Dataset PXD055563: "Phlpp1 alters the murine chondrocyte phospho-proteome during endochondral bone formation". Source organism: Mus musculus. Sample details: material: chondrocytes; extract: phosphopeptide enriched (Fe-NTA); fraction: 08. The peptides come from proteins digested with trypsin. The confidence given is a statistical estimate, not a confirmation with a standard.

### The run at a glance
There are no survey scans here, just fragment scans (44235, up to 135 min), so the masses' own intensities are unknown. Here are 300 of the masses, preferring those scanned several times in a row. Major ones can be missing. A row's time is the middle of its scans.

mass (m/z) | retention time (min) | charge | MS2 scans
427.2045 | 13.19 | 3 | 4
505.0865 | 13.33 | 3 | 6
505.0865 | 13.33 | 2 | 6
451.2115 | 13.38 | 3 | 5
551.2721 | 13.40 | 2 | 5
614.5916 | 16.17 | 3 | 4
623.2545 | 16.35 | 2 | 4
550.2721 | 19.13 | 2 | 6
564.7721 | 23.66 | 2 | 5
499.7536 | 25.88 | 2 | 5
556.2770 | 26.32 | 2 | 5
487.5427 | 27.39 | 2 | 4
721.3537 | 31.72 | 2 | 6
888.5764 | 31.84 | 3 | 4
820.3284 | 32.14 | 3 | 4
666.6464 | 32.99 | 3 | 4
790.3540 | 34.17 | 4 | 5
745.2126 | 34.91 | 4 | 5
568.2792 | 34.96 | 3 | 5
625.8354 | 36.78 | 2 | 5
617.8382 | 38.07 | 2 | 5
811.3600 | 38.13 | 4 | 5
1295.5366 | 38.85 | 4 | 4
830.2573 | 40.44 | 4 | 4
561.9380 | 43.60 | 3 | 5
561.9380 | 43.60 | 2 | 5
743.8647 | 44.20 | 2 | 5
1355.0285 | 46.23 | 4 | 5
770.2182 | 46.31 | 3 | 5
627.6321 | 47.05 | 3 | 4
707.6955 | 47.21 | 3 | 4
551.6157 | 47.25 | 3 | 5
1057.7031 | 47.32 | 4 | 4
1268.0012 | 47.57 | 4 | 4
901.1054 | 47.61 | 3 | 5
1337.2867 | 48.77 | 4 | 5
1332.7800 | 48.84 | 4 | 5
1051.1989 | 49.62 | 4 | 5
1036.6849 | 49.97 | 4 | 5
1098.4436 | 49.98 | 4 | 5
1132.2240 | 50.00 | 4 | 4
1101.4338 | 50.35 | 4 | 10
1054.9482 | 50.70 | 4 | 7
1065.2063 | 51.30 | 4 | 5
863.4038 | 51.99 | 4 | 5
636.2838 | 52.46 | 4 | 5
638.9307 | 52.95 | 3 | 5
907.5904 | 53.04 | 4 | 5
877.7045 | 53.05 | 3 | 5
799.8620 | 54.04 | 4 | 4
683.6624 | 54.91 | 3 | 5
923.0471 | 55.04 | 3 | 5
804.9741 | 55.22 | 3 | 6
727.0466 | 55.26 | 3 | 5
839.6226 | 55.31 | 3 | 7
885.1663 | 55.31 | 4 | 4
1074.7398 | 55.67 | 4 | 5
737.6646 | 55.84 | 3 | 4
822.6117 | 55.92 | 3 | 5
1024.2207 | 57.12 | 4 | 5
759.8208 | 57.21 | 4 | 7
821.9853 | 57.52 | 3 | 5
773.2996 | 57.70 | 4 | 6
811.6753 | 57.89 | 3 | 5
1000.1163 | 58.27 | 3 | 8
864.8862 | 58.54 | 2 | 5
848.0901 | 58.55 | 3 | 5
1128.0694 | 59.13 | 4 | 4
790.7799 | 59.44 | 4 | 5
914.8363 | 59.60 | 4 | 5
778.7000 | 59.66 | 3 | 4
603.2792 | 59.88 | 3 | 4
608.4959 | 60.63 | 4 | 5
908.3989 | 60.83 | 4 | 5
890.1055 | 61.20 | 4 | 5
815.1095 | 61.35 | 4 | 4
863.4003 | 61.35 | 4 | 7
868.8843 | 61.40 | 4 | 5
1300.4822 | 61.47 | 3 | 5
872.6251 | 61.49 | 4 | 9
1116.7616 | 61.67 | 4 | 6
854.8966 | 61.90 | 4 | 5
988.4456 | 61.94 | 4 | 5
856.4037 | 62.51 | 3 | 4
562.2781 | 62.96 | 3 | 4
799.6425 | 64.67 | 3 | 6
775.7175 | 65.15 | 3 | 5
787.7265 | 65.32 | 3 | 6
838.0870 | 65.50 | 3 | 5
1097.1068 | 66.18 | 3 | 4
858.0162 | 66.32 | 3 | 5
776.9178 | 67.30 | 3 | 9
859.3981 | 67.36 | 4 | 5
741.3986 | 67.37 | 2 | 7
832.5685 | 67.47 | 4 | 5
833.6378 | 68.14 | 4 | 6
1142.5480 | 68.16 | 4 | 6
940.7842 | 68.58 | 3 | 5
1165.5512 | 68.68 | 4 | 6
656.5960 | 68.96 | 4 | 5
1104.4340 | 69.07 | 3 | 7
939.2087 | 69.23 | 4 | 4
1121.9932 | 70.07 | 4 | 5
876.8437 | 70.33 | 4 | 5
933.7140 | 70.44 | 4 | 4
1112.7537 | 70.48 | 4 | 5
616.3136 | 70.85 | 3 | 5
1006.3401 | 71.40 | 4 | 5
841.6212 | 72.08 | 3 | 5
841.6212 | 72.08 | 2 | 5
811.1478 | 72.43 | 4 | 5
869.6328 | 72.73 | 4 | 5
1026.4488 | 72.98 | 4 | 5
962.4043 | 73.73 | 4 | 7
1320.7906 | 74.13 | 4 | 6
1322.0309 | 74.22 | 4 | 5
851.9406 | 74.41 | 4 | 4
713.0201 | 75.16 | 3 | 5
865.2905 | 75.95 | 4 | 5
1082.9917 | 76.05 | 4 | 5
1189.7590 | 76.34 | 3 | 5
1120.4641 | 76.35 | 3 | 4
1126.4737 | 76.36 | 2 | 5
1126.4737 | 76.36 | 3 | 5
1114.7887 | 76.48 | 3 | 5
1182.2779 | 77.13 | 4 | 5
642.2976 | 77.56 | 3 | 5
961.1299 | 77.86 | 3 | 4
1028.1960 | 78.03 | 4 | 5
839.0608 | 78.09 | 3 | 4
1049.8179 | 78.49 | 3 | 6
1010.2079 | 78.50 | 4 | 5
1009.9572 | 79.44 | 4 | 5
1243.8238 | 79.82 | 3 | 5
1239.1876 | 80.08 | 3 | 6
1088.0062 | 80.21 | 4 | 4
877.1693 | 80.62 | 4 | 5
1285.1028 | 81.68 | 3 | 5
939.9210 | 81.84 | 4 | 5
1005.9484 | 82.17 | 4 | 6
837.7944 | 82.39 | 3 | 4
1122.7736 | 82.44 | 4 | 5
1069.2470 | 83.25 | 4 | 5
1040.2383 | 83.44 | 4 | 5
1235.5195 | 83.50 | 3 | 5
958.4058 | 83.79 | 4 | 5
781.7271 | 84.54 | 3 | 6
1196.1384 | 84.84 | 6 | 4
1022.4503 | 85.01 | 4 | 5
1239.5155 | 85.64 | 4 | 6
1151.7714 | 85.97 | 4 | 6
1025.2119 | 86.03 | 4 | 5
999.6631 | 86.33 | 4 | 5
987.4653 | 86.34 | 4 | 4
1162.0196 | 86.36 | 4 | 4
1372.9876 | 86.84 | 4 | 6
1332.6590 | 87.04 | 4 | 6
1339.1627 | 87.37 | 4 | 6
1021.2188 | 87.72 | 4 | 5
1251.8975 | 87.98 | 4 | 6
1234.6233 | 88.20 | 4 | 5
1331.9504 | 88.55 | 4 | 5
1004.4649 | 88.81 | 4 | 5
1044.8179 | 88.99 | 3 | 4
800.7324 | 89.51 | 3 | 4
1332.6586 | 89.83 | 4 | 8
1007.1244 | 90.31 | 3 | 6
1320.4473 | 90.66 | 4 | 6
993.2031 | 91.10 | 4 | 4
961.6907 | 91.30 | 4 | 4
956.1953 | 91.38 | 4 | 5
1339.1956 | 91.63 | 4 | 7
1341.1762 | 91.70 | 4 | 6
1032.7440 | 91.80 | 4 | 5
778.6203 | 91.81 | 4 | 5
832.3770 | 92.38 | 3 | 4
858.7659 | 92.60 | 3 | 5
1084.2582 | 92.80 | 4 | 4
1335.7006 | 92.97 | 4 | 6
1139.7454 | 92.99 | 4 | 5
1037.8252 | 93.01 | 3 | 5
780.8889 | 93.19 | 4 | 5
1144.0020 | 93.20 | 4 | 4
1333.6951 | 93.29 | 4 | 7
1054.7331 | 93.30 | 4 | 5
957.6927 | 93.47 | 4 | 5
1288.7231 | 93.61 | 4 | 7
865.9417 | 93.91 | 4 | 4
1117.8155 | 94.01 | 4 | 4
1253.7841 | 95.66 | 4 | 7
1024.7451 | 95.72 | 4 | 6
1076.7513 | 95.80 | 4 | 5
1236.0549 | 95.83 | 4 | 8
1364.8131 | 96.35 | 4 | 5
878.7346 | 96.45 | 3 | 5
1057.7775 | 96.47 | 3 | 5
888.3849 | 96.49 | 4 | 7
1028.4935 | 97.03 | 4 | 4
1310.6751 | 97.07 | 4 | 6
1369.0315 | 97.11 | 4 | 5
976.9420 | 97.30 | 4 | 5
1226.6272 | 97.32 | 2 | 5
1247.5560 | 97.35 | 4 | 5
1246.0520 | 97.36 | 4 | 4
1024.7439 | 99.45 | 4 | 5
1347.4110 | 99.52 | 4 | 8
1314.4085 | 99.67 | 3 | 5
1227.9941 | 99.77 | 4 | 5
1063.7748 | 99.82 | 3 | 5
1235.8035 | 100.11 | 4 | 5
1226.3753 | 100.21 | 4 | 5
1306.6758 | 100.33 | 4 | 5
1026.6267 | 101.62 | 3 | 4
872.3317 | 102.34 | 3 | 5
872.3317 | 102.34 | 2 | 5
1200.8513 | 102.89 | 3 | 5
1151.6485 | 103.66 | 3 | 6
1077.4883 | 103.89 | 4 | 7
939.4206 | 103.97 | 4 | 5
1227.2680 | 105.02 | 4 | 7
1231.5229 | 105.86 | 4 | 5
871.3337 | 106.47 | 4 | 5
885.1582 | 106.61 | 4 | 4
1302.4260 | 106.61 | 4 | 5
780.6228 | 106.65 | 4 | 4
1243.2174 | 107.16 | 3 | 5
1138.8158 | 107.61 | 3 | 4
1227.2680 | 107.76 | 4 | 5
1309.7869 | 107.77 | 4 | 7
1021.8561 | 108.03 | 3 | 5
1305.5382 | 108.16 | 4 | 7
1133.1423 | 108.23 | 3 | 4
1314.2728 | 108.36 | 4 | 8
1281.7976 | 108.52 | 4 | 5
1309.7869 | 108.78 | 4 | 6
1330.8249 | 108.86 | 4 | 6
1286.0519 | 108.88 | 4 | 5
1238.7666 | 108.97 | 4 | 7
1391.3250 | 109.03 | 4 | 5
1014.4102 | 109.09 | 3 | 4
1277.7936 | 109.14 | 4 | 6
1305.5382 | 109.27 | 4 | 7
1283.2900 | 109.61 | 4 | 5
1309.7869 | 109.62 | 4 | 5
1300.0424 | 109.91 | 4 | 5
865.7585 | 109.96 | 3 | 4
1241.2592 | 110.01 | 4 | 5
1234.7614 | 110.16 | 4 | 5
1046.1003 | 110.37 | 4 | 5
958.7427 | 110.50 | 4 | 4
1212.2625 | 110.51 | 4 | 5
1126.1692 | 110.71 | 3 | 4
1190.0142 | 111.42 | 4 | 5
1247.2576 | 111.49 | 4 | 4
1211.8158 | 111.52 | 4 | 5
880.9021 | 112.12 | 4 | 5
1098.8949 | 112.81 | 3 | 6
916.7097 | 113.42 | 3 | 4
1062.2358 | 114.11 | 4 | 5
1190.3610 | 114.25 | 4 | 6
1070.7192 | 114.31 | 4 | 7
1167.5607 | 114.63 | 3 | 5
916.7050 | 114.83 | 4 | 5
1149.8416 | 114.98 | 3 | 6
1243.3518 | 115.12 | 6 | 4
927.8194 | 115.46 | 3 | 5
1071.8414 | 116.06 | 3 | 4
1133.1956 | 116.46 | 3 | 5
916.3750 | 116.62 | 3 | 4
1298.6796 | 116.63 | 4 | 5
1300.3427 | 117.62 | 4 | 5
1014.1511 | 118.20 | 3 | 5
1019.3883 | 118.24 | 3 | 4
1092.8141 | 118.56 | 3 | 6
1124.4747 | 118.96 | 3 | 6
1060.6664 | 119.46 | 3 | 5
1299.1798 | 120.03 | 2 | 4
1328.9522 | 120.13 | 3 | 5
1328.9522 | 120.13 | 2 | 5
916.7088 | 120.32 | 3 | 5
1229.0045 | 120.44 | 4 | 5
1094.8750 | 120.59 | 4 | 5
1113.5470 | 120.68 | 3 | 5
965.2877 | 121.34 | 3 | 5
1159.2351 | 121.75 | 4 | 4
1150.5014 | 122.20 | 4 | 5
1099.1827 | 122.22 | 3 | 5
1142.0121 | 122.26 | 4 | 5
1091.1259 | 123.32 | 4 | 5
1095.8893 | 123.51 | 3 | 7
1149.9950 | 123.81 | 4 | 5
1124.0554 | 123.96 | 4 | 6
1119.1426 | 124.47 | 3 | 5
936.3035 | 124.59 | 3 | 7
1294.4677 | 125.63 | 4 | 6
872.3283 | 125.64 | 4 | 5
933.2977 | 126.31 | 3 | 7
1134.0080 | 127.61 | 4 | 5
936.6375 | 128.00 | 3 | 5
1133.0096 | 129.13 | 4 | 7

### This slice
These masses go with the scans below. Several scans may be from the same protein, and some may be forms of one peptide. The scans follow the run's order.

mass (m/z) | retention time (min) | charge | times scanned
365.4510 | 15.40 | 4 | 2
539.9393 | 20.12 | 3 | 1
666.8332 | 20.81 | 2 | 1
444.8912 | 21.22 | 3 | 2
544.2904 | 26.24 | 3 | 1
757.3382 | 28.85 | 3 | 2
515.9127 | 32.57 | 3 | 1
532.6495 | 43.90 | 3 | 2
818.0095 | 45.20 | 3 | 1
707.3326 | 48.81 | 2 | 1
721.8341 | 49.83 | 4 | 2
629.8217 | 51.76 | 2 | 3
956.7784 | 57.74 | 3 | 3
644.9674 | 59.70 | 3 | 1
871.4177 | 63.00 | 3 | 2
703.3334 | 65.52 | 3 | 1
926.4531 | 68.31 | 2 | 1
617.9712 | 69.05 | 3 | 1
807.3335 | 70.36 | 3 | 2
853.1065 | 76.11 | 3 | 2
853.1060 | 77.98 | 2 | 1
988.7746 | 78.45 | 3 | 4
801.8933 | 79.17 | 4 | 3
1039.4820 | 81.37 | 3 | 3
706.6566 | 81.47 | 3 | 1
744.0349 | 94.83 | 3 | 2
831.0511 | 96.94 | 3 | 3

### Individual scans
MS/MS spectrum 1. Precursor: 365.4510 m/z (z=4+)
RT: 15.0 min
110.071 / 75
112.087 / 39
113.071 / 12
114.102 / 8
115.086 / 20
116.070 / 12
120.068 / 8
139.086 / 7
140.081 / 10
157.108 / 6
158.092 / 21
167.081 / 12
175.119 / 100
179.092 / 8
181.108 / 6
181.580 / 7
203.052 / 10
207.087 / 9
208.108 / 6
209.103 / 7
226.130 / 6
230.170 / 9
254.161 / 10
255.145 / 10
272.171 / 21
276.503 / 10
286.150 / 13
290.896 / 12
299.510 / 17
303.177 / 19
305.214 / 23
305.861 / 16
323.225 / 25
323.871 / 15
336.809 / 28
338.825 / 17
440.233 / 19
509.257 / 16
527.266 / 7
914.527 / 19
Matched peaks: no assignments
Top hit: unassigned

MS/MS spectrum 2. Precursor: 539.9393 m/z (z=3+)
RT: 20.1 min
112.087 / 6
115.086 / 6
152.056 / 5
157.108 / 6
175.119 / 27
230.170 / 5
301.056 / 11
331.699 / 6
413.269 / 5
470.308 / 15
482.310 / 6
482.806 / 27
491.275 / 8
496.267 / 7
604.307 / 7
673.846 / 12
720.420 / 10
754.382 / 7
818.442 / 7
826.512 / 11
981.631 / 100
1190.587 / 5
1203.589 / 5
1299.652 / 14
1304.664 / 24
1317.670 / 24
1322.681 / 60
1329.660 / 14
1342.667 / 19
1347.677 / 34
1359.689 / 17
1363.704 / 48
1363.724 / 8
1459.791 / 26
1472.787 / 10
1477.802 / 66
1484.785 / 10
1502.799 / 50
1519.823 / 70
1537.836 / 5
Matched peaks:
* 175.119 = y1 +R
* 331.699 = b3^2 +(tmtpro)-SNR
* 157.108 = y1-18
* 818.442 = b5-98
* 112.087 = Imm-R-17
Top hit: (tmtpro)-SNRS(ph)SIERER
Match confidence: unlikely
Lower-ranked matches: (tmtpro)-SNRSS(ph)IERER - unlikely; (tmtpro)-S(ph)NRSSIERER - unlikely
Positional isomers that this scan does not fully resolve.

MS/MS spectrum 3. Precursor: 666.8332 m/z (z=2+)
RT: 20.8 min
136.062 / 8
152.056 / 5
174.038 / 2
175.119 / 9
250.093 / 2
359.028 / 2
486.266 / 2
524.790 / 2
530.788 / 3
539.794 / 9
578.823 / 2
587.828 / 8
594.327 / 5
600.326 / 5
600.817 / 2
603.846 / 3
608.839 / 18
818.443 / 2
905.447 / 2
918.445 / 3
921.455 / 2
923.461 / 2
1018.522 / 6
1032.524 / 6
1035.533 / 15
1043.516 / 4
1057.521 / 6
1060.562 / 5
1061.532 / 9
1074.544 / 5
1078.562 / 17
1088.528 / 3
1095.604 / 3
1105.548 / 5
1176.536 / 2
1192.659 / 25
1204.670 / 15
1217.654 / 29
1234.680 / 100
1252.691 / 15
Matched peaks:
* 175.119 = y1 +R
* 486.266 = y4-98
* 818.443 = b5-98
* 1060.562 = b7-98
* 530.788 = b7-98^2
Top hit: (tmtpro)-SNRSS(ph)IER
Match confidence: likely
Lower-ranked matches: (tmtpro)-S(ph)NRSSIER - unlikely; (tmtpro)-SNRS(ph)SIER - unlikely
Positional isomers that this scan does not fully resolve.

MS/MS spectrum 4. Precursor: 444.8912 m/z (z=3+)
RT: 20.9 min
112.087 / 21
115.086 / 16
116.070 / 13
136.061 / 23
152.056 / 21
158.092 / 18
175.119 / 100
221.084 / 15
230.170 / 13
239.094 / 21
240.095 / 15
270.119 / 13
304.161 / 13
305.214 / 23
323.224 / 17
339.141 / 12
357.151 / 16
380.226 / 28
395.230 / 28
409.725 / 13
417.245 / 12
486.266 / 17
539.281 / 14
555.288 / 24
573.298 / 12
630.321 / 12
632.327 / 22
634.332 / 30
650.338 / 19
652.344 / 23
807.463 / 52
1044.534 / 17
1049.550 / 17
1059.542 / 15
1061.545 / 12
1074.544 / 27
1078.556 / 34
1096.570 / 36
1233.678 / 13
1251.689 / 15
Matched peaks:
* 175.119 = y1 +R
* 304.161 = y2 +E
* 417.245 = y3 +I
* 158.092 = y1-17
* 486.266 = y4-98
* 573.298 = y5-98
* 409.725 = b5-98^2
* 112.087 = Imm-R-17
* 305.214 = intact tag
Top hit: (tmtpro)-SNRSS(ph)IER
Match confidence: probable
Lower-ranked matches: (tmtpro)-SNRS(ph)SIER - unlikely
Positional isomers that this scan does not fully resolve.

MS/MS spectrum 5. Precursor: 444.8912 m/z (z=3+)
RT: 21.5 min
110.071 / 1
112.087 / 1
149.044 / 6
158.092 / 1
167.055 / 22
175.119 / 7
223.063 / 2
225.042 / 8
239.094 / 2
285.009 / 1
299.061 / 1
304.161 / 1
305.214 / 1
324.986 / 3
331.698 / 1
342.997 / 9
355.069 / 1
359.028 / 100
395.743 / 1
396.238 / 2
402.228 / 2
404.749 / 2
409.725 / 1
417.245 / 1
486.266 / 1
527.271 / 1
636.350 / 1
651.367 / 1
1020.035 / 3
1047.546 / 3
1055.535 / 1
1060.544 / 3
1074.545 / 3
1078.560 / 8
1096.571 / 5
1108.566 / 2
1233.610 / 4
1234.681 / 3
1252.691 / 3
Same precursor as scan 4. Recurring here: that scan's y1, y2 and y3.
Matched peaks:
* 175.119 = y1 +R
* 304.161 = y2 +E
* 417.245 = y3 +I
* 331.698 = b3^2 +(tmtpro)-SNR
* 158.092 = y1-17
* 486.266 = y4-98
* 409.725 = b5-98^2
* 112.087 = Imm-R-17
* 305.214 = intact tag
Top hit: (tmtpro)-SNRSS(ph)IER
Match confidence: likely
Lower-ranked matches: (tmtpro)-SNRS(ph)SIER - unlikely
Positional isomers that this scan does not fully resolve.

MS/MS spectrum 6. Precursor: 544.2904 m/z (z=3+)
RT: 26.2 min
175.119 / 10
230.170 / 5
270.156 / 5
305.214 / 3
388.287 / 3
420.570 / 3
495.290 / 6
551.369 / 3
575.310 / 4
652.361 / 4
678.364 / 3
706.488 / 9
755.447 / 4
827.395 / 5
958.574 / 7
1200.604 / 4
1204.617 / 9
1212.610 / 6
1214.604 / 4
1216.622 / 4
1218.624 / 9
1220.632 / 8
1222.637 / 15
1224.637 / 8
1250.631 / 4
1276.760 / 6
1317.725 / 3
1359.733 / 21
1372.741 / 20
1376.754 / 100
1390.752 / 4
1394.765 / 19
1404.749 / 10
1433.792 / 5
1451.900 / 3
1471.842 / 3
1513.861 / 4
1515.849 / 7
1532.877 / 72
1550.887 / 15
Matched peaks:
* 175.119 = y1 +R
* 706.488 = y3 +K(tmtpro)V
* 958.574 = y5 +HD
* 575.310 = b3-98
* 827.395 = b5-98
* 305.214 = intact tag
Top hit: (tmtpro)-S(ph)NSHDK(tmtpro)VR
Match confidence: possible
Lower-ranked matches: (tmtpro)-SNS(ph)HDK(tmtpro)VR - unlikely
Positional isomers that this scan does not fully resolve.

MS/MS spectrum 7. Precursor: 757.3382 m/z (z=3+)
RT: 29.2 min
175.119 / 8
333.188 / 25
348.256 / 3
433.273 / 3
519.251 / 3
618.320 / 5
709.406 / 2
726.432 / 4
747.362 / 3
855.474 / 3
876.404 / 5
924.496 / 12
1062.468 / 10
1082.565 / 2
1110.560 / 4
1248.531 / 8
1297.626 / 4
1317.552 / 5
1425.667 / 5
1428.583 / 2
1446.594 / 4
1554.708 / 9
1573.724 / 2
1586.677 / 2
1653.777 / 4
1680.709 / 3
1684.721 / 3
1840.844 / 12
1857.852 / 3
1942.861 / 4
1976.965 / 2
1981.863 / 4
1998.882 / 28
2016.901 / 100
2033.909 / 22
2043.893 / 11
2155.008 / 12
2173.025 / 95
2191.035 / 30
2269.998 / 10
Matched peaks:
* 175.119 = y1 +R
* 333.188 = y3 +SA
* 519.251 = y5 +AD
* 618.320 = y6 +V
* 747.362 = y7 +E
* 876.404 = y8 +E
* 1062.468 = y10 +GE
* 1248.531 = y12 +GE
* 433.273 = b1 +(tmtpro)-Q
* 726.432 = b3 +HR
* 855.474 = b4 +E
* 1317.552 = y13-98
* 1446.594 = y14-98
* 709.406 = b3-17
* 924.496 = b5-98
* 1110.560 = b7-98
* 1425.667 = b10-98
* 1554.708 = b11-98
* 1653.777 = b12-98
* 2269.998 = parent
Top hit: (tmtpro)-QHRES(ph)GEGEEEVADSAR
Match confidence: confident

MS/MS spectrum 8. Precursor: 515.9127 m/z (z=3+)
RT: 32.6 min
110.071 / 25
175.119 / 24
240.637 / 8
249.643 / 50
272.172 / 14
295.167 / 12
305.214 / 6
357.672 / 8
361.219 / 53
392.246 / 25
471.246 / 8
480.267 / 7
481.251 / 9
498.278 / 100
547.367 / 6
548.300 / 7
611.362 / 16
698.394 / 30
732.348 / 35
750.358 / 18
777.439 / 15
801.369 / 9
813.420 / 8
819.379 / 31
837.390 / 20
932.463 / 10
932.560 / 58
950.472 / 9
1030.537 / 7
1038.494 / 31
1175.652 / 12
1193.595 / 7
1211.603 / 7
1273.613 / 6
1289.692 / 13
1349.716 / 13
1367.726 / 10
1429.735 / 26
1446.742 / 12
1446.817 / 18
Matched peaks:
* 175.119 = y1 +R
* 361.219 = y3 +SV
* 498.278 = y4 +H
* 249.643 = y4^2
* 611.362 = y5 +I
* 698.394 = y6 +S
* 813.420 = y7 +D
* 392.246 = b1 +(tmtpro)-S
* 480.267 = y4-18
* 481.251 = y4-17
* 240.637 = y4-18^2
* 548.300 = b3-98
* 750.358 = b5-98
* 837.390 = b6-98
* 950.472 = b7-98
* 110.071 = Imm-H
* 305.214 = intact tag
Top hit: (tmtpro)-SS(ph)SSDSIHSVR
Match confidence: possible
Lower-ranked matches: (tmtpro)-SSS(ph)SDSIHSVR - unlikely; (tmtpro)-SSSS(ph)DSIHSVR - unlikely
Positional isomers that this scan does not fully resolve.

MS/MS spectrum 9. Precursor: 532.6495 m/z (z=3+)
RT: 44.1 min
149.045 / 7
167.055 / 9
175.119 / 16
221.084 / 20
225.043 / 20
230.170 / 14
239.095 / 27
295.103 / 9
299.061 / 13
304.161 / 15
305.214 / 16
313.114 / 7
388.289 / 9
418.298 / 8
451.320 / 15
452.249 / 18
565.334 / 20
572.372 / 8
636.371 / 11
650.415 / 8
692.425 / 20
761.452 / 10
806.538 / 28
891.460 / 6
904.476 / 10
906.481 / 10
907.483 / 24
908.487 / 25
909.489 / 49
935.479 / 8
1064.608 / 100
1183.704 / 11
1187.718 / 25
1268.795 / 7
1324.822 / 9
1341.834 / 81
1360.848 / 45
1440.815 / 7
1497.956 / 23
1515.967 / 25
Matched peaks: no assignments
Top hit: unidentified

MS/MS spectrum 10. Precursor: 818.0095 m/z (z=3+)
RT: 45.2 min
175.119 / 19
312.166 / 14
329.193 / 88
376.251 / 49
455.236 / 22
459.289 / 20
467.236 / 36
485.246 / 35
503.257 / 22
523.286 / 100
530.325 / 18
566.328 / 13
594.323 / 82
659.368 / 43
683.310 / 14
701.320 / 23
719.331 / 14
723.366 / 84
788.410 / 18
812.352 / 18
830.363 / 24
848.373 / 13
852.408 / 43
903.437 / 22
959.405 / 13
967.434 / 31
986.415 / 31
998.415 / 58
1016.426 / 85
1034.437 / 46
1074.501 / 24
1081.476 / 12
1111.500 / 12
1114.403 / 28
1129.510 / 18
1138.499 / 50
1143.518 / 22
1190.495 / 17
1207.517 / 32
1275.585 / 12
Matched peaks:
* 175.119 = y1 +R
* 329.193 = y3 +PG
* 1114.403 = y10
* 376.251 = b1 +(tmtpro)-A
* 523.286 = b2 +M(ox)
* 594.323 = b3 +A
* 723.366 = b4 +E
* 852.408 = b5 +E
* 967.434 = b6 +D
* 1081.476 = b7 +N
* 1138.499 = b8 +G
* 312.166 = y3-17
* 485.246 = y5-98
* 701.320 = y7-98
* 830.363 = y8-98
* 959.405 = y9-98
* 1016.426 = y10-98
* 1129.510 = y11-98
* 459.289 = b2-64
* 530.325 = b3-64
* 659.368 = b4-64
* 788.410 = b5-64
* 903.437 = b6-64
* 1074.501 = b8-64
* 1207.517 = b9-18
* 566.328 = a3
Top hit: (tmtpro)-AM(ox)AEEDNGSIGEETDSS(ph)PGR
Match confidence: likely
Lower-ranked matches: (tmtpro)-AM(ox)AEEDNGSIGEETDS(ph)SPGR - unlikely; (tmtpro)-AM(ox)AEEDNGSIGEET(ph)DSSPGR - unlikely; (tmtpro)-AM(ox)AEEDNGS(ph)IGEETDSSPGR - unlikely
Positional isomers that this scan does not fully resolve.

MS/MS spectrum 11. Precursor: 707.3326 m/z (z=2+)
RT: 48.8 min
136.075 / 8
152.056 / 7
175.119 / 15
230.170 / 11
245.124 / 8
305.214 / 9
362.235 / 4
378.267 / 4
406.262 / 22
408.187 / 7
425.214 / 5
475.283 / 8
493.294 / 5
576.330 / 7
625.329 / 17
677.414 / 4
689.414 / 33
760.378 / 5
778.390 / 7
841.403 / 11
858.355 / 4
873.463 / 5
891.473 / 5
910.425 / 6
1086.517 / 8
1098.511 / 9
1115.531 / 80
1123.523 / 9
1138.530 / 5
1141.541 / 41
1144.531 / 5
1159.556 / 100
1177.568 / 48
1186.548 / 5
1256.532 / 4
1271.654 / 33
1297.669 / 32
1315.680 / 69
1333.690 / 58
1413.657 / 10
Matched peaks:
* 175.119 = y1 +R
* 425.214 = y3 +YS
* 625.329 = y5 +SI
* 841.403 = y7 +SE
* 406.262 = b1 +(tmtpro)-T
* 245.124 = y2-17
* 408.187 = y3-17
* 910.425 = y8-98
* 475.283 = b2-98
* 778.390 = b5-98
* 858.355 = b5-18
* 891.473 = b6-98
* 378.267 = a1
* 1413.657 = parent
* 136.075 = Imm-Y
* 305.214 = intact tag
Top hit: (tmtpro)-TS(ph)SESIYSR
Match confidence: possible
Lower-ranked matches: (tmtpro)-TSS(ph)ESIYSR - unlikely
Positional isomers that this scan does not fully resolve.

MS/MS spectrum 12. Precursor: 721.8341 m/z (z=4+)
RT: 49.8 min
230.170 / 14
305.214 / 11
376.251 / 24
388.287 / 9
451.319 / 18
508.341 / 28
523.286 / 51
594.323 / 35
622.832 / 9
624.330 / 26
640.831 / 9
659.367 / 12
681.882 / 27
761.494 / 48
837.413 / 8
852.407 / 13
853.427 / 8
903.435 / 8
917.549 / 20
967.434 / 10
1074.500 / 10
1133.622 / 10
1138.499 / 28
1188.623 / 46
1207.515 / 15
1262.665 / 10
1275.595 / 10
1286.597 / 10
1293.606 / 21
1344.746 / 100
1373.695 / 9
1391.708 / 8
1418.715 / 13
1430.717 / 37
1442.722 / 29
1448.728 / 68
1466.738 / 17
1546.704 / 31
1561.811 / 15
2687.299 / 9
Matched peaks:
* 451.319 = y1 +K(tmtpro)
* 761.494 = y4 +PGR
* 1546.704 = y11
* 376.251 = b1 +(tmtpro)-A
* 523.286 = b2 +M(ox)
* 594.323 = b3 +A
* 852.407 = b5 +EE
* 967.434 = b6 +D
* 1138.499 = b8 +NG
* 917.549 = y6-98
* 1133.622 = y8-98
* 1262.665 = y9-98
* 1391.708 = y10-98
* 1448.728 = y11-98
* 1561.811 = y12-98
* 659.367 = b4-64
* 903.435 = b6-64
* 1074.500 = b8-64
* 1207.515 = b9-18
* 305.214 = intact tag
Top hit: (tmtpro)-AM(ox)AEEDNGSIGEETDSS(ph)PGRK(tmtpro)
Match confidence: likely
Lower-ranked matches: (tmtpro)-AM(ox)AEEDNGSIGEETDS(ph)SPGRK(tmtpro) - unlikely
Positional isomers that this scan does not fully resolve.

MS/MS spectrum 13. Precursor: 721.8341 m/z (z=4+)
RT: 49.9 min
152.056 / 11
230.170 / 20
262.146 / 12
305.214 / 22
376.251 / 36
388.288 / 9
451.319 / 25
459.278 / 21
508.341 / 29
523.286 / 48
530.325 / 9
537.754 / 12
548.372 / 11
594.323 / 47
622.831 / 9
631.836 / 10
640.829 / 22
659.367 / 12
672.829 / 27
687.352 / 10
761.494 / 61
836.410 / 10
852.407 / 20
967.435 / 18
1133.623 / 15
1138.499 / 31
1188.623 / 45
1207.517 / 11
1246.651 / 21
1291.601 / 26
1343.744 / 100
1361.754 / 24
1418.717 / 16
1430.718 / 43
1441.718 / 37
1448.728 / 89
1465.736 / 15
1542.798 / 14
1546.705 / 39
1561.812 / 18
Matched peaks:
* 451.319 = y1 +K(tmtpro)
* 761.494 = y4 +PGR
* 1546.705 = y11
* 376.251 = b1 +(tmtpro)-A
* 523.286 = b2 +M(ox)
* 594.323 = b3 +A
* 852.407 = b5 +EE
* 967.435 = b6 +D
* 1138.499 = b8 +NG
* 459.278 = y6-98^2
* 1133.623 = y8-98
* 631.836 = y9-98^2
* 1448.728 = y11-98
* 1561.812 = y12-98
* 530.325 = b3-64
* 659.367 = b4-64
* 1207.517 = b9-18
* 305.214 = intact tag
Top hit: (tmtpro)-AM(ox)AEEDNGSIGEETDSS(ph)PGRK(tmtpro)
Match confidence: likely
Lower-ranked matches: (tmtpro)-AM(ox)AEEDNGSIGEETDS(ph)SPGRK(tmtpro) - unlikely
Positional isomers that this scan does not fully resolve.

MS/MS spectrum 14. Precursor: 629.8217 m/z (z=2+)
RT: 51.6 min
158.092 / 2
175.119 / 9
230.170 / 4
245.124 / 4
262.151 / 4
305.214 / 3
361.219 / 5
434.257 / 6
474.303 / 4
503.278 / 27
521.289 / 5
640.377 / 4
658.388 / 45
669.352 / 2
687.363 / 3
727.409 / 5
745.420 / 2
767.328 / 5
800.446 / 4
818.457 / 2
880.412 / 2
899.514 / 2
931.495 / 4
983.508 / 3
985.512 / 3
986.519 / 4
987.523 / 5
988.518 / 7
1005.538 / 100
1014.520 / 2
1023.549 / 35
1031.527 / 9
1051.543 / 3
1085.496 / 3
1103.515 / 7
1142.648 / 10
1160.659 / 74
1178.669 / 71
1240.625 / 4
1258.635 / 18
Matched peaks:
* 175.119 = y1 +R
* 262.151 = y2 +S
* 361.219 = y3 +V
* 474.303 = y4 +L
* 658.388 = y6 +PS
* 434.257 = b1 +(tmtpro)-E
* 158.092 = y1-17
* 245.124 = y2-17
* 640.377 = y6-18
* 727.409 = y7-98
* 503.278 = b2-98
* 687.363 = b4-98
* 767.328 = b4-18
* 800.446 = b5-98
* 880.412 = b5-18
* 899.514 = b6-98
* 1258.635 = parent
* 305.214 = intact tag
Top hit: (tmtpro)-ES(ph)PSLVSR
Match confidence: confident

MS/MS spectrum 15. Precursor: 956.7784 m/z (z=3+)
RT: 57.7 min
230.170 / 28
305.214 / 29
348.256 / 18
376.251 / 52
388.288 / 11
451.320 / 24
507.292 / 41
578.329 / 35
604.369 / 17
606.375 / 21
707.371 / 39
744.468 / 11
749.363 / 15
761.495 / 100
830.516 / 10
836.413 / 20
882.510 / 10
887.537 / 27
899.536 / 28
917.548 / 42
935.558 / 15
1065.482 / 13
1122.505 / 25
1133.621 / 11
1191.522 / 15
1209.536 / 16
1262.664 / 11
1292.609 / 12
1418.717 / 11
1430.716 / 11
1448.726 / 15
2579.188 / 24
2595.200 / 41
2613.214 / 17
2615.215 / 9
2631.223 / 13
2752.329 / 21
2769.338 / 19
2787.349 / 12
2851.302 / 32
Matched peaks:
* 451.320 = y1 +K(tmtpro)
* 761.495 = y4 +PGR
* 376.251 = b1 +(tmtpro)-A
* 507.292 = b2 +M
* 578.329 = b3 +A
* 707.371 = b4 +E
* 836.413 = b5 +E
* 1065.482 = b7 +DN
* 1122.505 = b8 +G
* 1209.536 = b9 +S
* 744.468 = y4-17
* 830.516 = y5-98
* 917.548 = y6-98
* 1133.621 = y8-98
* 1262.664 = y9-98
* 1448.726 = y11-98
* 1191.522 = b9-18
* 348.256 = a1
* 305.214 = intact tag
Top hit: (tmtpro)-AMAEEDNGSIGEETDSS(ph)PGRK(tmtpro)
Match confidence: probable

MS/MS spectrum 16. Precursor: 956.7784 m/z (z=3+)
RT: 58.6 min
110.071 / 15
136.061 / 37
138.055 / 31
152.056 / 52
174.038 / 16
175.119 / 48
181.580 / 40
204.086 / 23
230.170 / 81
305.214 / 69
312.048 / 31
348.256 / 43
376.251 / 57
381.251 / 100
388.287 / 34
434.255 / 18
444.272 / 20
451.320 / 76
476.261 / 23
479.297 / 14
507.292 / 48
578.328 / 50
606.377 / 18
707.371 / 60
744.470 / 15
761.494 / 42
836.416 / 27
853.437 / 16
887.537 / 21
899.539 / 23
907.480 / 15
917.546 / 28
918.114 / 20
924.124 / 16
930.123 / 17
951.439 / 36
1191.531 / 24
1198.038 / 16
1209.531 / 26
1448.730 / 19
The same precursor as scan 15. Shared peaks include scan 15's b1, b2, b3, b4, b5, b9, y1 and y4.
Matched peaks:
* 451.320 = y1 +K(tmtpro)
* 761.494 = y4 +PGR
* 381.251 = y4^2
* 376.251 = b1 +(tmtpro)-A
* 507.292 = b2 +M
* 578.328 = b3 +A
* 707.371 = b4 +E
* 836.416 = b5 +E
* 951.439 = b6 +D
* 1209.531 = b9 +NGS
* 744.470 = y4-17
* 917.546 = y6-98
* 1448.730 = y11-98
* 853.437 = y14-98^2
* 1191.531 = b9-18
* 348.256 = a1
* 479.297 = a2
* 924.124 = parent-98^3
* 305.214 = intact tag
Top hit: (tmtpro)-AMAEEDNGSIGEETDSS(ph)PGRK(tmtpro)
Match confidence: likely
Lower-ranked matches: (tmtpro)-AMAEEDNGSIGEETDS(ph)SPGRK(tmtpro) - unlikely
Positional isomers that this scan does not fully resolve.

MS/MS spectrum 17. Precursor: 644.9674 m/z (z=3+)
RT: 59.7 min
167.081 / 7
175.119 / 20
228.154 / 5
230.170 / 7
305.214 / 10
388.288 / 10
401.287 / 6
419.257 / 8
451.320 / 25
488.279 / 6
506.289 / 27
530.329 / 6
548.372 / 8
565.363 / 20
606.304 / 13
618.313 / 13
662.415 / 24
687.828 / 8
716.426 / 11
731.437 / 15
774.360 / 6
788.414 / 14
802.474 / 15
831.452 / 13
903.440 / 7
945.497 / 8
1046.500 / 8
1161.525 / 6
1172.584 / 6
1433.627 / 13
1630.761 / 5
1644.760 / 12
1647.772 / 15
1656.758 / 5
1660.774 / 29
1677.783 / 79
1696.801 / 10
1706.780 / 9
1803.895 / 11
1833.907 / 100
Matched peaks:
* 175.119 = y1 +R
* 401.287 = y3 +LL
* 530.329 = y4 +E
* 788.414 = y6 +EE
* 903.440 = y7 +D
* 1161.525 = y9 +EE
* 687.828 = y11^2 +GR
* 774.360 = b11-98^2
* 305.214 = intact tag
Top hit: (tmtpro)-SS(ph)GREEDEEELLR
Match confidence: possible
Lower-ranked matches: (tmtpro)-S(ph)SGREEDEEELLR - possible
Positional isomers that this scan does not fully resolve.

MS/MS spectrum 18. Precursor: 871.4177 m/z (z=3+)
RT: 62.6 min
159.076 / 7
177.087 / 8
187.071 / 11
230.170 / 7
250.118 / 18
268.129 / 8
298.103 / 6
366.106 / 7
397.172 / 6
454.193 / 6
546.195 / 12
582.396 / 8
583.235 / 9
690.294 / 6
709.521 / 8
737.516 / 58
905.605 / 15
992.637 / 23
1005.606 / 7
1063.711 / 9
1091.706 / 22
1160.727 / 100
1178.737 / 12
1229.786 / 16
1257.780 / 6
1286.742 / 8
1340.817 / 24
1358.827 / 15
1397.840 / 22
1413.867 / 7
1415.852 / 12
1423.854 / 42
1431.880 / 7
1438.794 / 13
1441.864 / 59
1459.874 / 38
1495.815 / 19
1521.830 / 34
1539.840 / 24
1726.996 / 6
Matched peaks:
* 177.087 = y2 +AS
* 690.294 = y7
* 737.516 = b1 +(tmtpro)-K(tmtpro)
* 905.605 = b3 +PA
* 992.637 = b4 +S
* 1091.706 = b5 +V
* 159.076 = y2-18
* 1160.727 = b6-98
* 1257.780 = b7-98
* 1358.827 = b8-98
* 1438.794 = b8-18
* 1459.874 = b9-98
* 1539.840 = b9-18
* 709.521 = a1
* 1063.711 = a5
* 187.071 = internal-EG
* 366.106 = internal-S(ph)PT
Top hit: (tmtpro)-K(tmtpro)PASVS(ph)PTTPTS(ph)PTEGEAS
Match confidence: possible
Lower-ranked matches: (tmtpro)-K(tmtpro)PASVSPTT(ph)PTS(ph)PTEGEAS - unlikely; (tmtpro)-K(tmtpro)PASVSPT(ph)TPTS(ph)PTEGEAS - unlikely; (tmtpro)-K(tmtpro)PASVS(ph)PTTPT(ph)SPTEGEAS - unlikely
Positional isomers that this scan does not fully resolve.

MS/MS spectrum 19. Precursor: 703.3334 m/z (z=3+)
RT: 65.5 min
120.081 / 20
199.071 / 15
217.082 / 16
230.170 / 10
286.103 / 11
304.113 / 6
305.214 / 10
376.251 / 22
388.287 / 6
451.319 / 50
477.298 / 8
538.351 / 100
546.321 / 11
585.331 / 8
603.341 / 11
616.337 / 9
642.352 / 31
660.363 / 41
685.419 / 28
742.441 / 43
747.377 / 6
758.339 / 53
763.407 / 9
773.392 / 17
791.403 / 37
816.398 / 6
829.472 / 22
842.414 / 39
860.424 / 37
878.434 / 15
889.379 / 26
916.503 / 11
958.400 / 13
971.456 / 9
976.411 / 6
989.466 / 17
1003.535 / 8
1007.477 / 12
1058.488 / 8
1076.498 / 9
Matched peaks:
* 451.319 = y1 +K(tmtpro)
* 538.351 = y2 +S
* 685.419 = y3 +F
* 742.441 = y4 +G
* 829.472 = y5 +S
* 916.503 = y6 +S
* 1003.535 = y7 +S
* 376.251 = b1 +(tmtpro)-A
* 477.298 = b2 +T
* 758.339 = b5 +S(ph)GG
* 889.379 = b6 +M
* 976.411 = b7 +S
* 546.321 = b3-98
* 603.341 = b4-98
* 660.363 = b5-98
* 791.403 = b6-98
* 878.434 = b7-98
* 958.400 = b7-18
* 1007.477 = b8-98
* 199.071 = internal-SE-18
* 217.082 = internal-SE
* 286.103 = internal-SES-18
* 304.113 = internal-SES
* 120.081 = Imm-F
* 305.214 = intact tag
Top hit: (tmtpro)-ATS(ph)GGMSESSSGFSK(tmtpro)
Match confidence: confident

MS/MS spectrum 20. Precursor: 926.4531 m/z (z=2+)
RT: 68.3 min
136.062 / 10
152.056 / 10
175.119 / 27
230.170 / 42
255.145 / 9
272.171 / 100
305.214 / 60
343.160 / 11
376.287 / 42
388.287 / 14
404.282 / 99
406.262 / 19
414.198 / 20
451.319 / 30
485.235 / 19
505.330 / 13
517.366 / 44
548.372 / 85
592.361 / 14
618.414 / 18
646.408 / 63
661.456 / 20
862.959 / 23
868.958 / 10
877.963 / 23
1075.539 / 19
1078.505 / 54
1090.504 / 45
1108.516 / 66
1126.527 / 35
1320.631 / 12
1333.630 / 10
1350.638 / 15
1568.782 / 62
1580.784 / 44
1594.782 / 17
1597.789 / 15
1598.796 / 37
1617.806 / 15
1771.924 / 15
Matched peaks:
* 175.119 = y1 +R
* 272.171 = y2 +P
* 404.282 = b1 +(tmtpro)-V
* 517.366 = b2 +I
* 646.408 = b3 +E
* 255.145 = y2-17
* 1108.516 = y11-98
* 1350.638 = y13-98
* 376.287 = a1
* 618.414 = a3
* 305.214 = intact tag
Top hit: (tmtpro)-VIEPPAASC(cam)PSS(ph)PR
Match confidence: likely
Lower-ranked matches: (tmtpro)-VIEPPAASC(cam)PS(ph)SPR - unlikely; (tmtpro)-VIEPPAAS(ph)C(cam)PSSPR - unlikely
Positional isomers that this scan does not fully resolve.

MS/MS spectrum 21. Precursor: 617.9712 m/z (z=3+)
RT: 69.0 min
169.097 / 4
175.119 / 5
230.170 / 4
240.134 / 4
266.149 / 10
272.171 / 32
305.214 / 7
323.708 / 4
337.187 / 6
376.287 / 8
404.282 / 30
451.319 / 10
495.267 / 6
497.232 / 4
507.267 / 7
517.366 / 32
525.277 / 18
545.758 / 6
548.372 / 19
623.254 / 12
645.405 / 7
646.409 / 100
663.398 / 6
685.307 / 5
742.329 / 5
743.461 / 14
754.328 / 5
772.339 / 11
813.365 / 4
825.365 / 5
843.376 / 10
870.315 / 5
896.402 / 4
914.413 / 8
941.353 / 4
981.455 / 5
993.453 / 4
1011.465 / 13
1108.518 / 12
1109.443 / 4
Matched peaks:
* 175.119 = y1 +R
* 272.171 = y2 +P
* 623.254 = y5 +PSS(ph)
* 870.315 = y7 +SC(cam)
* 941.353 = y8 +A
* 1109.443 = y10 +PA
* 404.282 = b1 +(tmtpro)-V
* 517.366 = b2 +I
* 646.409 = b3 +E
* 743.461 = b4 +P
* 525.277 = y5-98
* 685.307 = y6-98
* 772.339 = y7-98
* 843.376 = y8-98
* 914.413 = y9-98
* 1011.465 = y10-98
* 1108.518 = y11-98
* 376.287 = a1
* 169.097 = internal-PA
* 240.134 = internal-PAA
* 266.149 = internal-PPA
* 337.187 = internal-PPAA
* 305.214 = intact tag
Top hit: (tmtpro)-VIEPPAASC(cam)PSS(ph)PR
Match confidence: probable
Lower-ranked matches: (tmtpro)-VIEPPAASC(cam)PS(ph)SPR - unlikely
Positional isomers that this scan does not fully resolve.

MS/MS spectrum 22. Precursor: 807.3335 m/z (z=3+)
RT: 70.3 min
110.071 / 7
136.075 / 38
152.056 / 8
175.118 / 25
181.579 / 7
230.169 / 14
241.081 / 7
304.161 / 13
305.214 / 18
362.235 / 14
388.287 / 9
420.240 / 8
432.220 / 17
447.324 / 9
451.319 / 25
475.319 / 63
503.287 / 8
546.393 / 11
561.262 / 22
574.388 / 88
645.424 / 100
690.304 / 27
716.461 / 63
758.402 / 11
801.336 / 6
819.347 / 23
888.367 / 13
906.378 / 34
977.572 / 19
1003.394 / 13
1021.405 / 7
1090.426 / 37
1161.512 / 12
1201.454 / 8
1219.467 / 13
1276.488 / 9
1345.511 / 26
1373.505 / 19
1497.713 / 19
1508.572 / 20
Matched peaks:
* 175.118 = y1 +R
* 304.161 = y2 +E
* 432.220 = y3 +Q
* 561.262 = y4 +E
* 690.304 = y5 +E
* 819.347 = y6 +E
* 906.378 = y7 +S
* 1021.405 = y8 +D
* 362.235 = b1 +(tmtpro)-G
* 475.319 = b2 +L
* 574.388 = b3 +V
* 645.424 = b4 +A
* 716.461 = b5 +A
* 888.367 = y7-18
* 1003.394 = y8-18
* 1090.426 = y9-98
* 1219.467 = y10-98
* 1276.488 = y11-98
* 447.324 = a2
* 546.393 = a3
* 801.336 = parent-18^3
* 136.075 = Imm-Y
* 305.214 = intact tag
Top hit: (tmtpro)-GLVAAYS(ph)GES(ph)DSEEEQER
Match confidence: probable
Lower-ranked matches: (tmtpro)-GLVAAYS(ph)GESDS(ph)EEEQER - unlikely
Positional isomers that this scan does not fully resolve.

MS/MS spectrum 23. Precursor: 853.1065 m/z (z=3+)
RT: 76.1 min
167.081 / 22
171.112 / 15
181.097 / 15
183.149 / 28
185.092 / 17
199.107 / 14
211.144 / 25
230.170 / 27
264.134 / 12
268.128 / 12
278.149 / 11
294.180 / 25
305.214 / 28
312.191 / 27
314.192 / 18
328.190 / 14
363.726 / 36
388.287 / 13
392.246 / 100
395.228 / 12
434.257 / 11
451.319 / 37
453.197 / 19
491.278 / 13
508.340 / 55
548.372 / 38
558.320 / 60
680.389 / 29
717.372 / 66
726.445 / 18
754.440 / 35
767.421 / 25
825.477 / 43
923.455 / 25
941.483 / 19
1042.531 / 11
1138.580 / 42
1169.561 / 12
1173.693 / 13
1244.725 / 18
Matched peaks:
* 451.319 = y1 +K(tmtpro)
* 508.340 = y2 +G
* 312.191 = y3^2 +D
* 680.389 = y4 +G
* 767.421 = y5 +S
* 941.483 = y7 +SS
* 1042.531 = y8 +T
* 392.246 = b1 +(tmtpro)-S
* 923.455 = b6
* 717.372 = y12-17^2
* 558.320 = b3-98
* 754.440 = b5-98
* 825.477 = b6-98
* 167.081 = internal-PS-18
* 171.112 = internal-VA
* 181.097 = internal-TP-18
* 183.149 = internal-PL-28
* 185.092 = internal-PS
* 199.107 = internal-TP
* 211.144 = internal-PL
* 395.228 = internal-PSPL
* 305.214 = intact tag
Top hit: (tmtpro)-SPS(ph)PVAPSPLTPTSSSGDGK(tmtpro)
Match confidence: confident

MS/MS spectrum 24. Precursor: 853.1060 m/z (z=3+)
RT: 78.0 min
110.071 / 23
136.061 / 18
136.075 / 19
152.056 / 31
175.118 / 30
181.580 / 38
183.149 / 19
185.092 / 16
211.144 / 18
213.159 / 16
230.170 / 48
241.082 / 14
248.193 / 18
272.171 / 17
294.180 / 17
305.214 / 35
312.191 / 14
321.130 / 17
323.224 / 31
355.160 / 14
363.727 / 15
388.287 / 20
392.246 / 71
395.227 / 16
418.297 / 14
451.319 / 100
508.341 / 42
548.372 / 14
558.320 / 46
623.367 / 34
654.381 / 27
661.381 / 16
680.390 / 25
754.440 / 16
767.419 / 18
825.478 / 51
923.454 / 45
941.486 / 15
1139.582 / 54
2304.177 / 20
The same precursor as scan 23, but 2 min later. Shared peaks include that scan's b1, b6, y1, y2, y3^2, y4, y5 and y7.
Matched peaks:
* 451.319 = y1 +K(tmtpro)
* 508.341 = y2 +G
* 623.367 = y3 +D
* 312.191 = y3^2
* 680.390 = y4 +G
* 767.419 = y5 +S
* 941.486 = y7 +SS
* 1139.582 = y9 +PT
* 392.246 = b1 +(tmtpro)-S
* 923.454 = b6
* 558.320 = b3-98
* 754.440 = b5-98
* 825.478 = b6-98
* 183.149 = internal-PL-28
* 185.092 = internal-PS
* 211.144 = internal-PL
* 395.227 = internal-PSPL
* 305.214 = intact tag
Top hit: (tmtpro)-SPS(ph)PVAPSPLTPTSSSGDGK(tmtpro)
Match confidence: confident

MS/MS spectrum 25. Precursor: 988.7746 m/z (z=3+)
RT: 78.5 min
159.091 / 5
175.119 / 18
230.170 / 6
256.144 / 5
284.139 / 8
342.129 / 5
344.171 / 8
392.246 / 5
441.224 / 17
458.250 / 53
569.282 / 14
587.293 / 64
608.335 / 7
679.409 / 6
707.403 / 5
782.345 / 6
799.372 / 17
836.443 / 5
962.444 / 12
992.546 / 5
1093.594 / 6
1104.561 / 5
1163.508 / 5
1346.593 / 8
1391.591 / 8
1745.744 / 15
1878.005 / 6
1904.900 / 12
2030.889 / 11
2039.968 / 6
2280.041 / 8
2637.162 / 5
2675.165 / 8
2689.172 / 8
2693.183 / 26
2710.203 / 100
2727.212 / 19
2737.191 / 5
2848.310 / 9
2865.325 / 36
Matched peaks:
* 175.119 = y1 +R
* 458.250 = y3 +PW
* 587.293 = y4 +E
* 799.372 = y6 +PD
* 1163.508 = y9 +SNY
* 1391.591 = y11 +NN
* 1745.744 = y14 +PQE
* 2030.889 = y16 +RE
* 392.246 = b1 +(tmtpro)-S
* 344.171 = y2-17
* 441.224 = y3-17
* 569.282 = y4-18
* 782.345 = y6-17
* 608.335 = b3-98
* 707.403 = b4-98
* 836.443 = b5-98
* 992.546 = b6-98
* 1904.900 = b14-98
* 2280.041 = b17-98
* 256.144 = internal-PW-28
* 284.139 = internal-PW
* 342.129 = internal-PDE
* 159.091 = Imm-W
Top hit: (tmtpro)-SFS(ph)VEREPQENNSNYPDEPWR
Match confidence: probable
Lower-ranked matches: (tmtpro)-S(ph)FSVEREPQENNSNYPDEPWR - unlikely
Positional isomers that this scan does not fully resolve.

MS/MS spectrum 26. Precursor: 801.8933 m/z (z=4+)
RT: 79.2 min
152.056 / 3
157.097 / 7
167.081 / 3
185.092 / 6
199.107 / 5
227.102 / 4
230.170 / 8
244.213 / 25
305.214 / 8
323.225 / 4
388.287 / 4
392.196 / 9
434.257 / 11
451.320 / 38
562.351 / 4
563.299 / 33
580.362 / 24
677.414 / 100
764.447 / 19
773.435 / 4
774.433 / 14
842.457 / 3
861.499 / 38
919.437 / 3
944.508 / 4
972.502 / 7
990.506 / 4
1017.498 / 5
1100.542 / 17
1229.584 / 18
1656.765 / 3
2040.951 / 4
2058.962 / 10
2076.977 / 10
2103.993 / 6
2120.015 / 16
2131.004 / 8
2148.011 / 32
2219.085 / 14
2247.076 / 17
Matched peaks:
* 451.320 = y1 +K(tmtpro)
* 580.362 = y2 +E
* 562.351 = y2-18
* 305.214 = intact tag
Top hit: (tmtpro)-DYEVDGRDY(ph)HFVISREQMEK(tmtpro)
Match confidence: unlikely

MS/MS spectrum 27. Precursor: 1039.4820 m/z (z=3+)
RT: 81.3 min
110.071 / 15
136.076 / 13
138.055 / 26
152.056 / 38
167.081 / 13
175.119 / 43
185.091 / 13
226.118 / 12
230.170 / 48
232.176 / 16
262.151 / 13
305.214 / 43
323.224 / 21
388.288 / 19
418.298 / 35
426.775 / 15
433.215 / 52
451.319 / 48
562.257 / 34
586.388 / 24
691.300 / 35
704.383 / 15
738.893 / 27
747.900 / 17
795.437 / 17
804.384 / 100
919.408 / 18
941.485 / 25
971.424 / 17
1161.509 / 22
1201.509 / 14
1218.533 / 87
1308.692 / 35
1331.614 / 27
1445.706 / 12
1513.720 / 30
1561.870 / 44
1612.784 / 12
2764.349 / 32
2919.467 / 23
Matched peaks:
* 175.119 = y1 +R
* 262.151 = y2 +S
* 433.215 = y4 +GN
* 562.257 = y5 +E
* 691.300 = y6 +E
* 804.384 = y7 +I
* 919.408 = y8 +D
* 1161.509 = y10 +NQ
* 1218.533 = y11 +G
* 1331.614 = y12 +L
* 426.775 = b2^2 +(tmtpro)-K(tmtpro)D
* 1201.509 = y11-17
* 1513.720 = y14-98
* 1612.784 = y15-98
* 1308.692 = b6-98
* 704.383 = b7-98^2
* 305.214 = intact tag
Top hit: (tmtpro)-K(tmtpro)DS(ph)EEEVS(ph)LLGNQDIEEGNSR
Match confidence: confident

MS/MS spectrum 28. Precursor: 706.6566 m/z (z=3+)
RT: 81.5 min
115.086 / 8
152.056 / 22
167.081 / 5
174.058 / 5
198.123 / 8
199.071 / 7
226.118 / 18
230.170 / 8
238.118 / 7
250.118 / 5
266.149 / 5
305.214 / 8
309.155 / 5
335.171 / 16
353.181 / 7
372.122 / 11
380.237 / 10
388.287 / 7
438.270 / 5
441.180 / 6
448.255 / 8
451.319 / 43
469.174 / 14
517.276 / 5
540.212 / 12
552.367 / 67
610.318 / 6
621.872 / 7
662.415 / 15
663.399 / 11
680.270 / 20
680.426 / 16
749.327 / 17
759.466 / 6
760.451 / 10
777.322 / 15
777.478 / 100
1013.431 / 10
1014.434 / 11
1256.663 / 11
Matched peaks:
* 451.319 = y1 +K(tmtpro)
* 552.367 = y2 +T
* 680.426 = y3 +Q
* 777.478 = y4 +P
* 621.872 = y9^2
* 174.058 = b1 +(ac)-M
* 662.415 = y3-18
* 663.399 = y3-17
* 759.466 = y4-18
* 760.451 = y4-17
* 380.237 = y4-18^2
* 372.122 = b3-98
* 469.174 = b4-98
* 540.212 = b5-98
* 198.123 = internal-PQ-28
* 226.118 = internal-PQ
* 266.149 = internal-PPA
* 353.181 = internal-PPAS
* 305.214 = intact tag
Top hit: (ac)-MES(ph)PAAS(ph)PPASLPQTK(tmtpro)
Match confidence: probable

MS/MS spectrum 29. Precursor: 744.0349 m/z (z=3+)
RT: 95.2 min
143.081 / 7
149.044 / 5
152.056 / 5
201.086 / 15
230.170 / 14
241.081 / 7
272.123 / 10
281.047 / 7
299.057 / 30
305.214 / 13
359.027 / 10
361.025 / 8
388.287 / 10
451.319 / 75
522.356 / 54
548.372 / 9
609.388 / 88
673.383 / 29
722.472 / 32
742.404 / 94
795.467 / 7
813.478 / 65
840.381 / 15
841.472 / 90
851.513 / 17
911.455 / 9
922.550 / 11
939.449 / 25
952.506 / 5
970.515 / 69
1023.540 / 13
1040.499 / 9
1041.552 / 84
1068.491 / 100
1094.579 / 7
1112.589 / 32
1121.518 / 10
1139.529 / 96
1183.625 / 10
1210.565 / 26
Matched peaks:
* 451.319 = y1 +K(tmtpro)
* 522.356 = y2 +A
* 609.388 = y3 +S
* 722.472 = y4 +L
* 851.513 = y5 +E
* 922.550 = y6 +A
* 241.081 = b2-98
* 673.383 = b3-98
* 840.381 = b4-98
* 939.449 = b5-98
* 1068.491 = b6-98
* 1139.529 = b7-98
* 1210.565 = b8-98
* 143.081 = internal-AA
* 201.086 = internal-EA
* 272.123 = internal-EAA
* 305.214 = intact tag
Top hit: (ac)-S(ph)EK(tmtpro)S(ph)VEAAAELSAK(tmtpro)
Match confidence: confident

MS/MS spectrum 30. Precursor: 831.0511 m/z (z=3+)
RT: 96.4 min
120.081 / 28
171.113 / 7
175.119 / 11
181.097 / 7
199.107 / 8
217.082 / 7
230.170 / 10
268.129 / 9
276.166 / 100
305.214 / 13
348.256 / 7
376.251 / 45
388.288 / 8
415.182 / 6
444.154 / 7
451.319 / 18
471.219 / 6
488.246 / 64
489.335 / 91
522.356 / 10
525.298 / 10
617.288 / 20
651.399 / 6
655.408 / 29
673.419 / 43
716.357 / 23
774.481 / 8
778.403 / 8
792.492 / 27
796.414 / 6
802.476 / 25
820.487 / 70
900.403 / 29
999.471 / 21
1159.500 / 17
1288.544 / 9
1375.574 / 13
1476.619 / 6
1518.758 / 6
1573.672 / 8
Matched peaks:
* 175.119 = y1 +R
* 276.166 = y2 +T
* 488.246 = y4 +PD
* 617.288 = y5 +E
* 716.357 = y6 +V
* 376.251 = b1 +(tmtpro)-A
* 489.335 = b2 +L
* 673.419 = b4 +PS
* 820.487 = b5 +F
* 471.219 = y4-17
* 900.403 = y8-98
* 999.471 = y9-98
* 1159.500 = y10-98
* 1288.544 = y11-98
* 1375.574 = y12-98
* 1476.619 = y13-98
* 1573.672 = y14-98
* 655.408 = b4-18
* 802.476 = b5-18
* 348.256 = a1
* 792.492 = a5
* 171.113 = internal-PT-28
* 181.097 = internal-PT-18
* 199.107 = internal-PT
* 217.082 = internal-SE
* 415.182 = internal-PTSE
* 120.081 = Imm-F
* 305.214 = intact tag
Top hit: (tmtpro)-ALPSFPTSEC(cam)VS(ph)DVEPDTR
Match confidence: confident

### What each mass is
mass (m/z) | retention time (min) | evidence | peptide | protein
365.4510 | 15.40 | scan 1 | no label | -
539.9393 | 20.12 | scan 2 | (tmtpro)-SNRS(ph)SIERER (only a guess) | Pnisr, if the peptide is right
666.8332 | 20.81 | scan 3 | (tmtpro)-SNRSS(ph)IER (site uncertain) | Pnisr
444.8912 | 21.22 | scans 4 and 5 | (tmtpro)-SNRSS(ph)IER (site uncertain) | Pnisr
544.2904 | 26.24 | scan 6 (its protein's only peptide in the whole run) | (tmtpro)-S(ph)NSHDK(tmtpro)VR (site uncertain) | Scaper (rests on one peptide)
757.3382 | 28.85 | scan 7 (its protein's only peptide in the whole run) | (tmtpro)-QHRES(ph)GEGEEEVADSAR | Lrrc47 (rests on one peptide)
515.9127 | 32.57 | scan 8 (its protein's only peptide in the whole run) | (tmtpro)-SS(ph)SSDSIHSVR (site uncertain) | Ssh1 (rests on one peptide)
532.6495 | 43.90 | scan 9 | no label | -
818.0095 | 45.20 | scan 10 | (tmtpro)-AM(ox)AEEDNGSIGEETDSS(ph)PGR (site uncertain) | Stim1
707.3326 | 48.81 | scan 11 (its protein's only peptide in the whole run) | (tmtpro)-TS(ph)SESIYSR (site uncertain) | Ablim1 (rests on one peptide)
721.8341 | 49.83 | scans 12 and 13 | (tmtpro)-AM(ox)AEEDNGSIGEETDSS(ph)PGRK(tmtpro) (site uncertain) | Stim1
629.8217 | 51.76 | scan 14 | (tmtpro)-ES(ph)PSLVSR | Atxn2l
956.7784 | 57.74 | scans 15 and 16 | (tmtpro)-AMAEEDNGSIGEETDSS(ph)PGRK(tmtpro) | Stim1
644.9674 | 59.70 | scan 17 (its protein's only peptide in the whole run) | (tmtpro)-SS(ph)GREEDEEELLR (site uncertain) | Ablim1 (rests on one peptide)
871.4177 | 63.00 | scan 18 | (tmtpro)-K(tmtpro)PASVS(ph)PTTPTS(ph)PTEGEAS (site uncertain) | Dync1li1
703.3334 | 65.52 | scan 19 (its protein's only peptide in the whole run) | (tmtpro)-ATS(ph)GGMSESSSGFSK(tmtpro) | Chek1 (rests on one peptide)
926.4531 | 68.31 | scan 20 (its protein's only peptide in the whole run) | (tmtpro)-VIEPPAASC(cam)PSS(ph)PR (site uncertain) | Rgl3 (rests on one peptide)
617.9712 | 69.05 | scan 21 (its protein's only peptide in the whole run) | (tmtpro)-VIEPPAASC(cam)PSS(ph)PR (site uncertain) | Rgl3 (rests on one peptide)
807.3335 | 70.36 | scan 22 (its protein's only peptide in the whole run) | (tmtpro)-GLVAAYS(ph)GES(ph)DSEEEQER (site uncertain) | Rbm10 (or a close relative) (rests on one peptide)
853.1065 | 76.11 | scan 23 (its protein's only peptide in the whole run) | (tmtpro)-SPS(ph)PVAPSPLTPTSSSGDGK(tmtpro) | Gorab (rests on one peptide)
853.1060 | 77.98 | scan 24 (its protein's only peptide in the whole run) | (tmtpro)-SPS(ph)PVAPSPLTPTSSSGDGK(tmtpro) | Gorab (rests on one peptide)
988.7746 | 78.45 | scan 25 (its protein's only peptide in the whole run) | (tmtpro)-SFS(ph)VEREPQENNSNYPDEPWR (site uncertain) | Reps2 (rests on one peptide)
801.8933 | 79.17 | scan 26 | (tmtpro)-DYEVDGRDY(ph)HFVISREQMEK(tmtpro) (only a guess) | -
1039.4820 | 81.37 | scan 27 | (tmtpro)-K(tmtpro)DS(ph)EEEVS(ph)LLGNQDIEEGNSR | Atp6v0a2
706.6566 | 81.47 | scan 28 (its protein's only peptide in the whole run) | (ac)-MES(ph)PAAS(ph)PPASLPQTK(tmtpro) | Map2k3 (rests on one peptide)
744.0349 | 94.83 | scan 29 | (ac)-S(ph)EK(tmtpro)S(ph)VEAAAELSAK(tmtpro) | Ptms
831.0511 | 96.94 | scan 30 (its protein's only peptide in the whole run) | (tmtpro)-ALPSFPTSEC(cam)VS(ph)DVEPDTR | Ddx54 (rests on one peptide)

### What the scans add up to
- Scans 10, 12, 13, 15 and 16: 2 peptides of Stromal interaction molecule 1 (Stim1, P70302). These scans cover residues 652-672 of its 685 residues.
- Scans 11 and 17: 2 peptides of Actin-binding LIM protein 1 (Ablim1, Q8K4G5). These scans cover residues 395-403 and 670-682 of its 861 residues.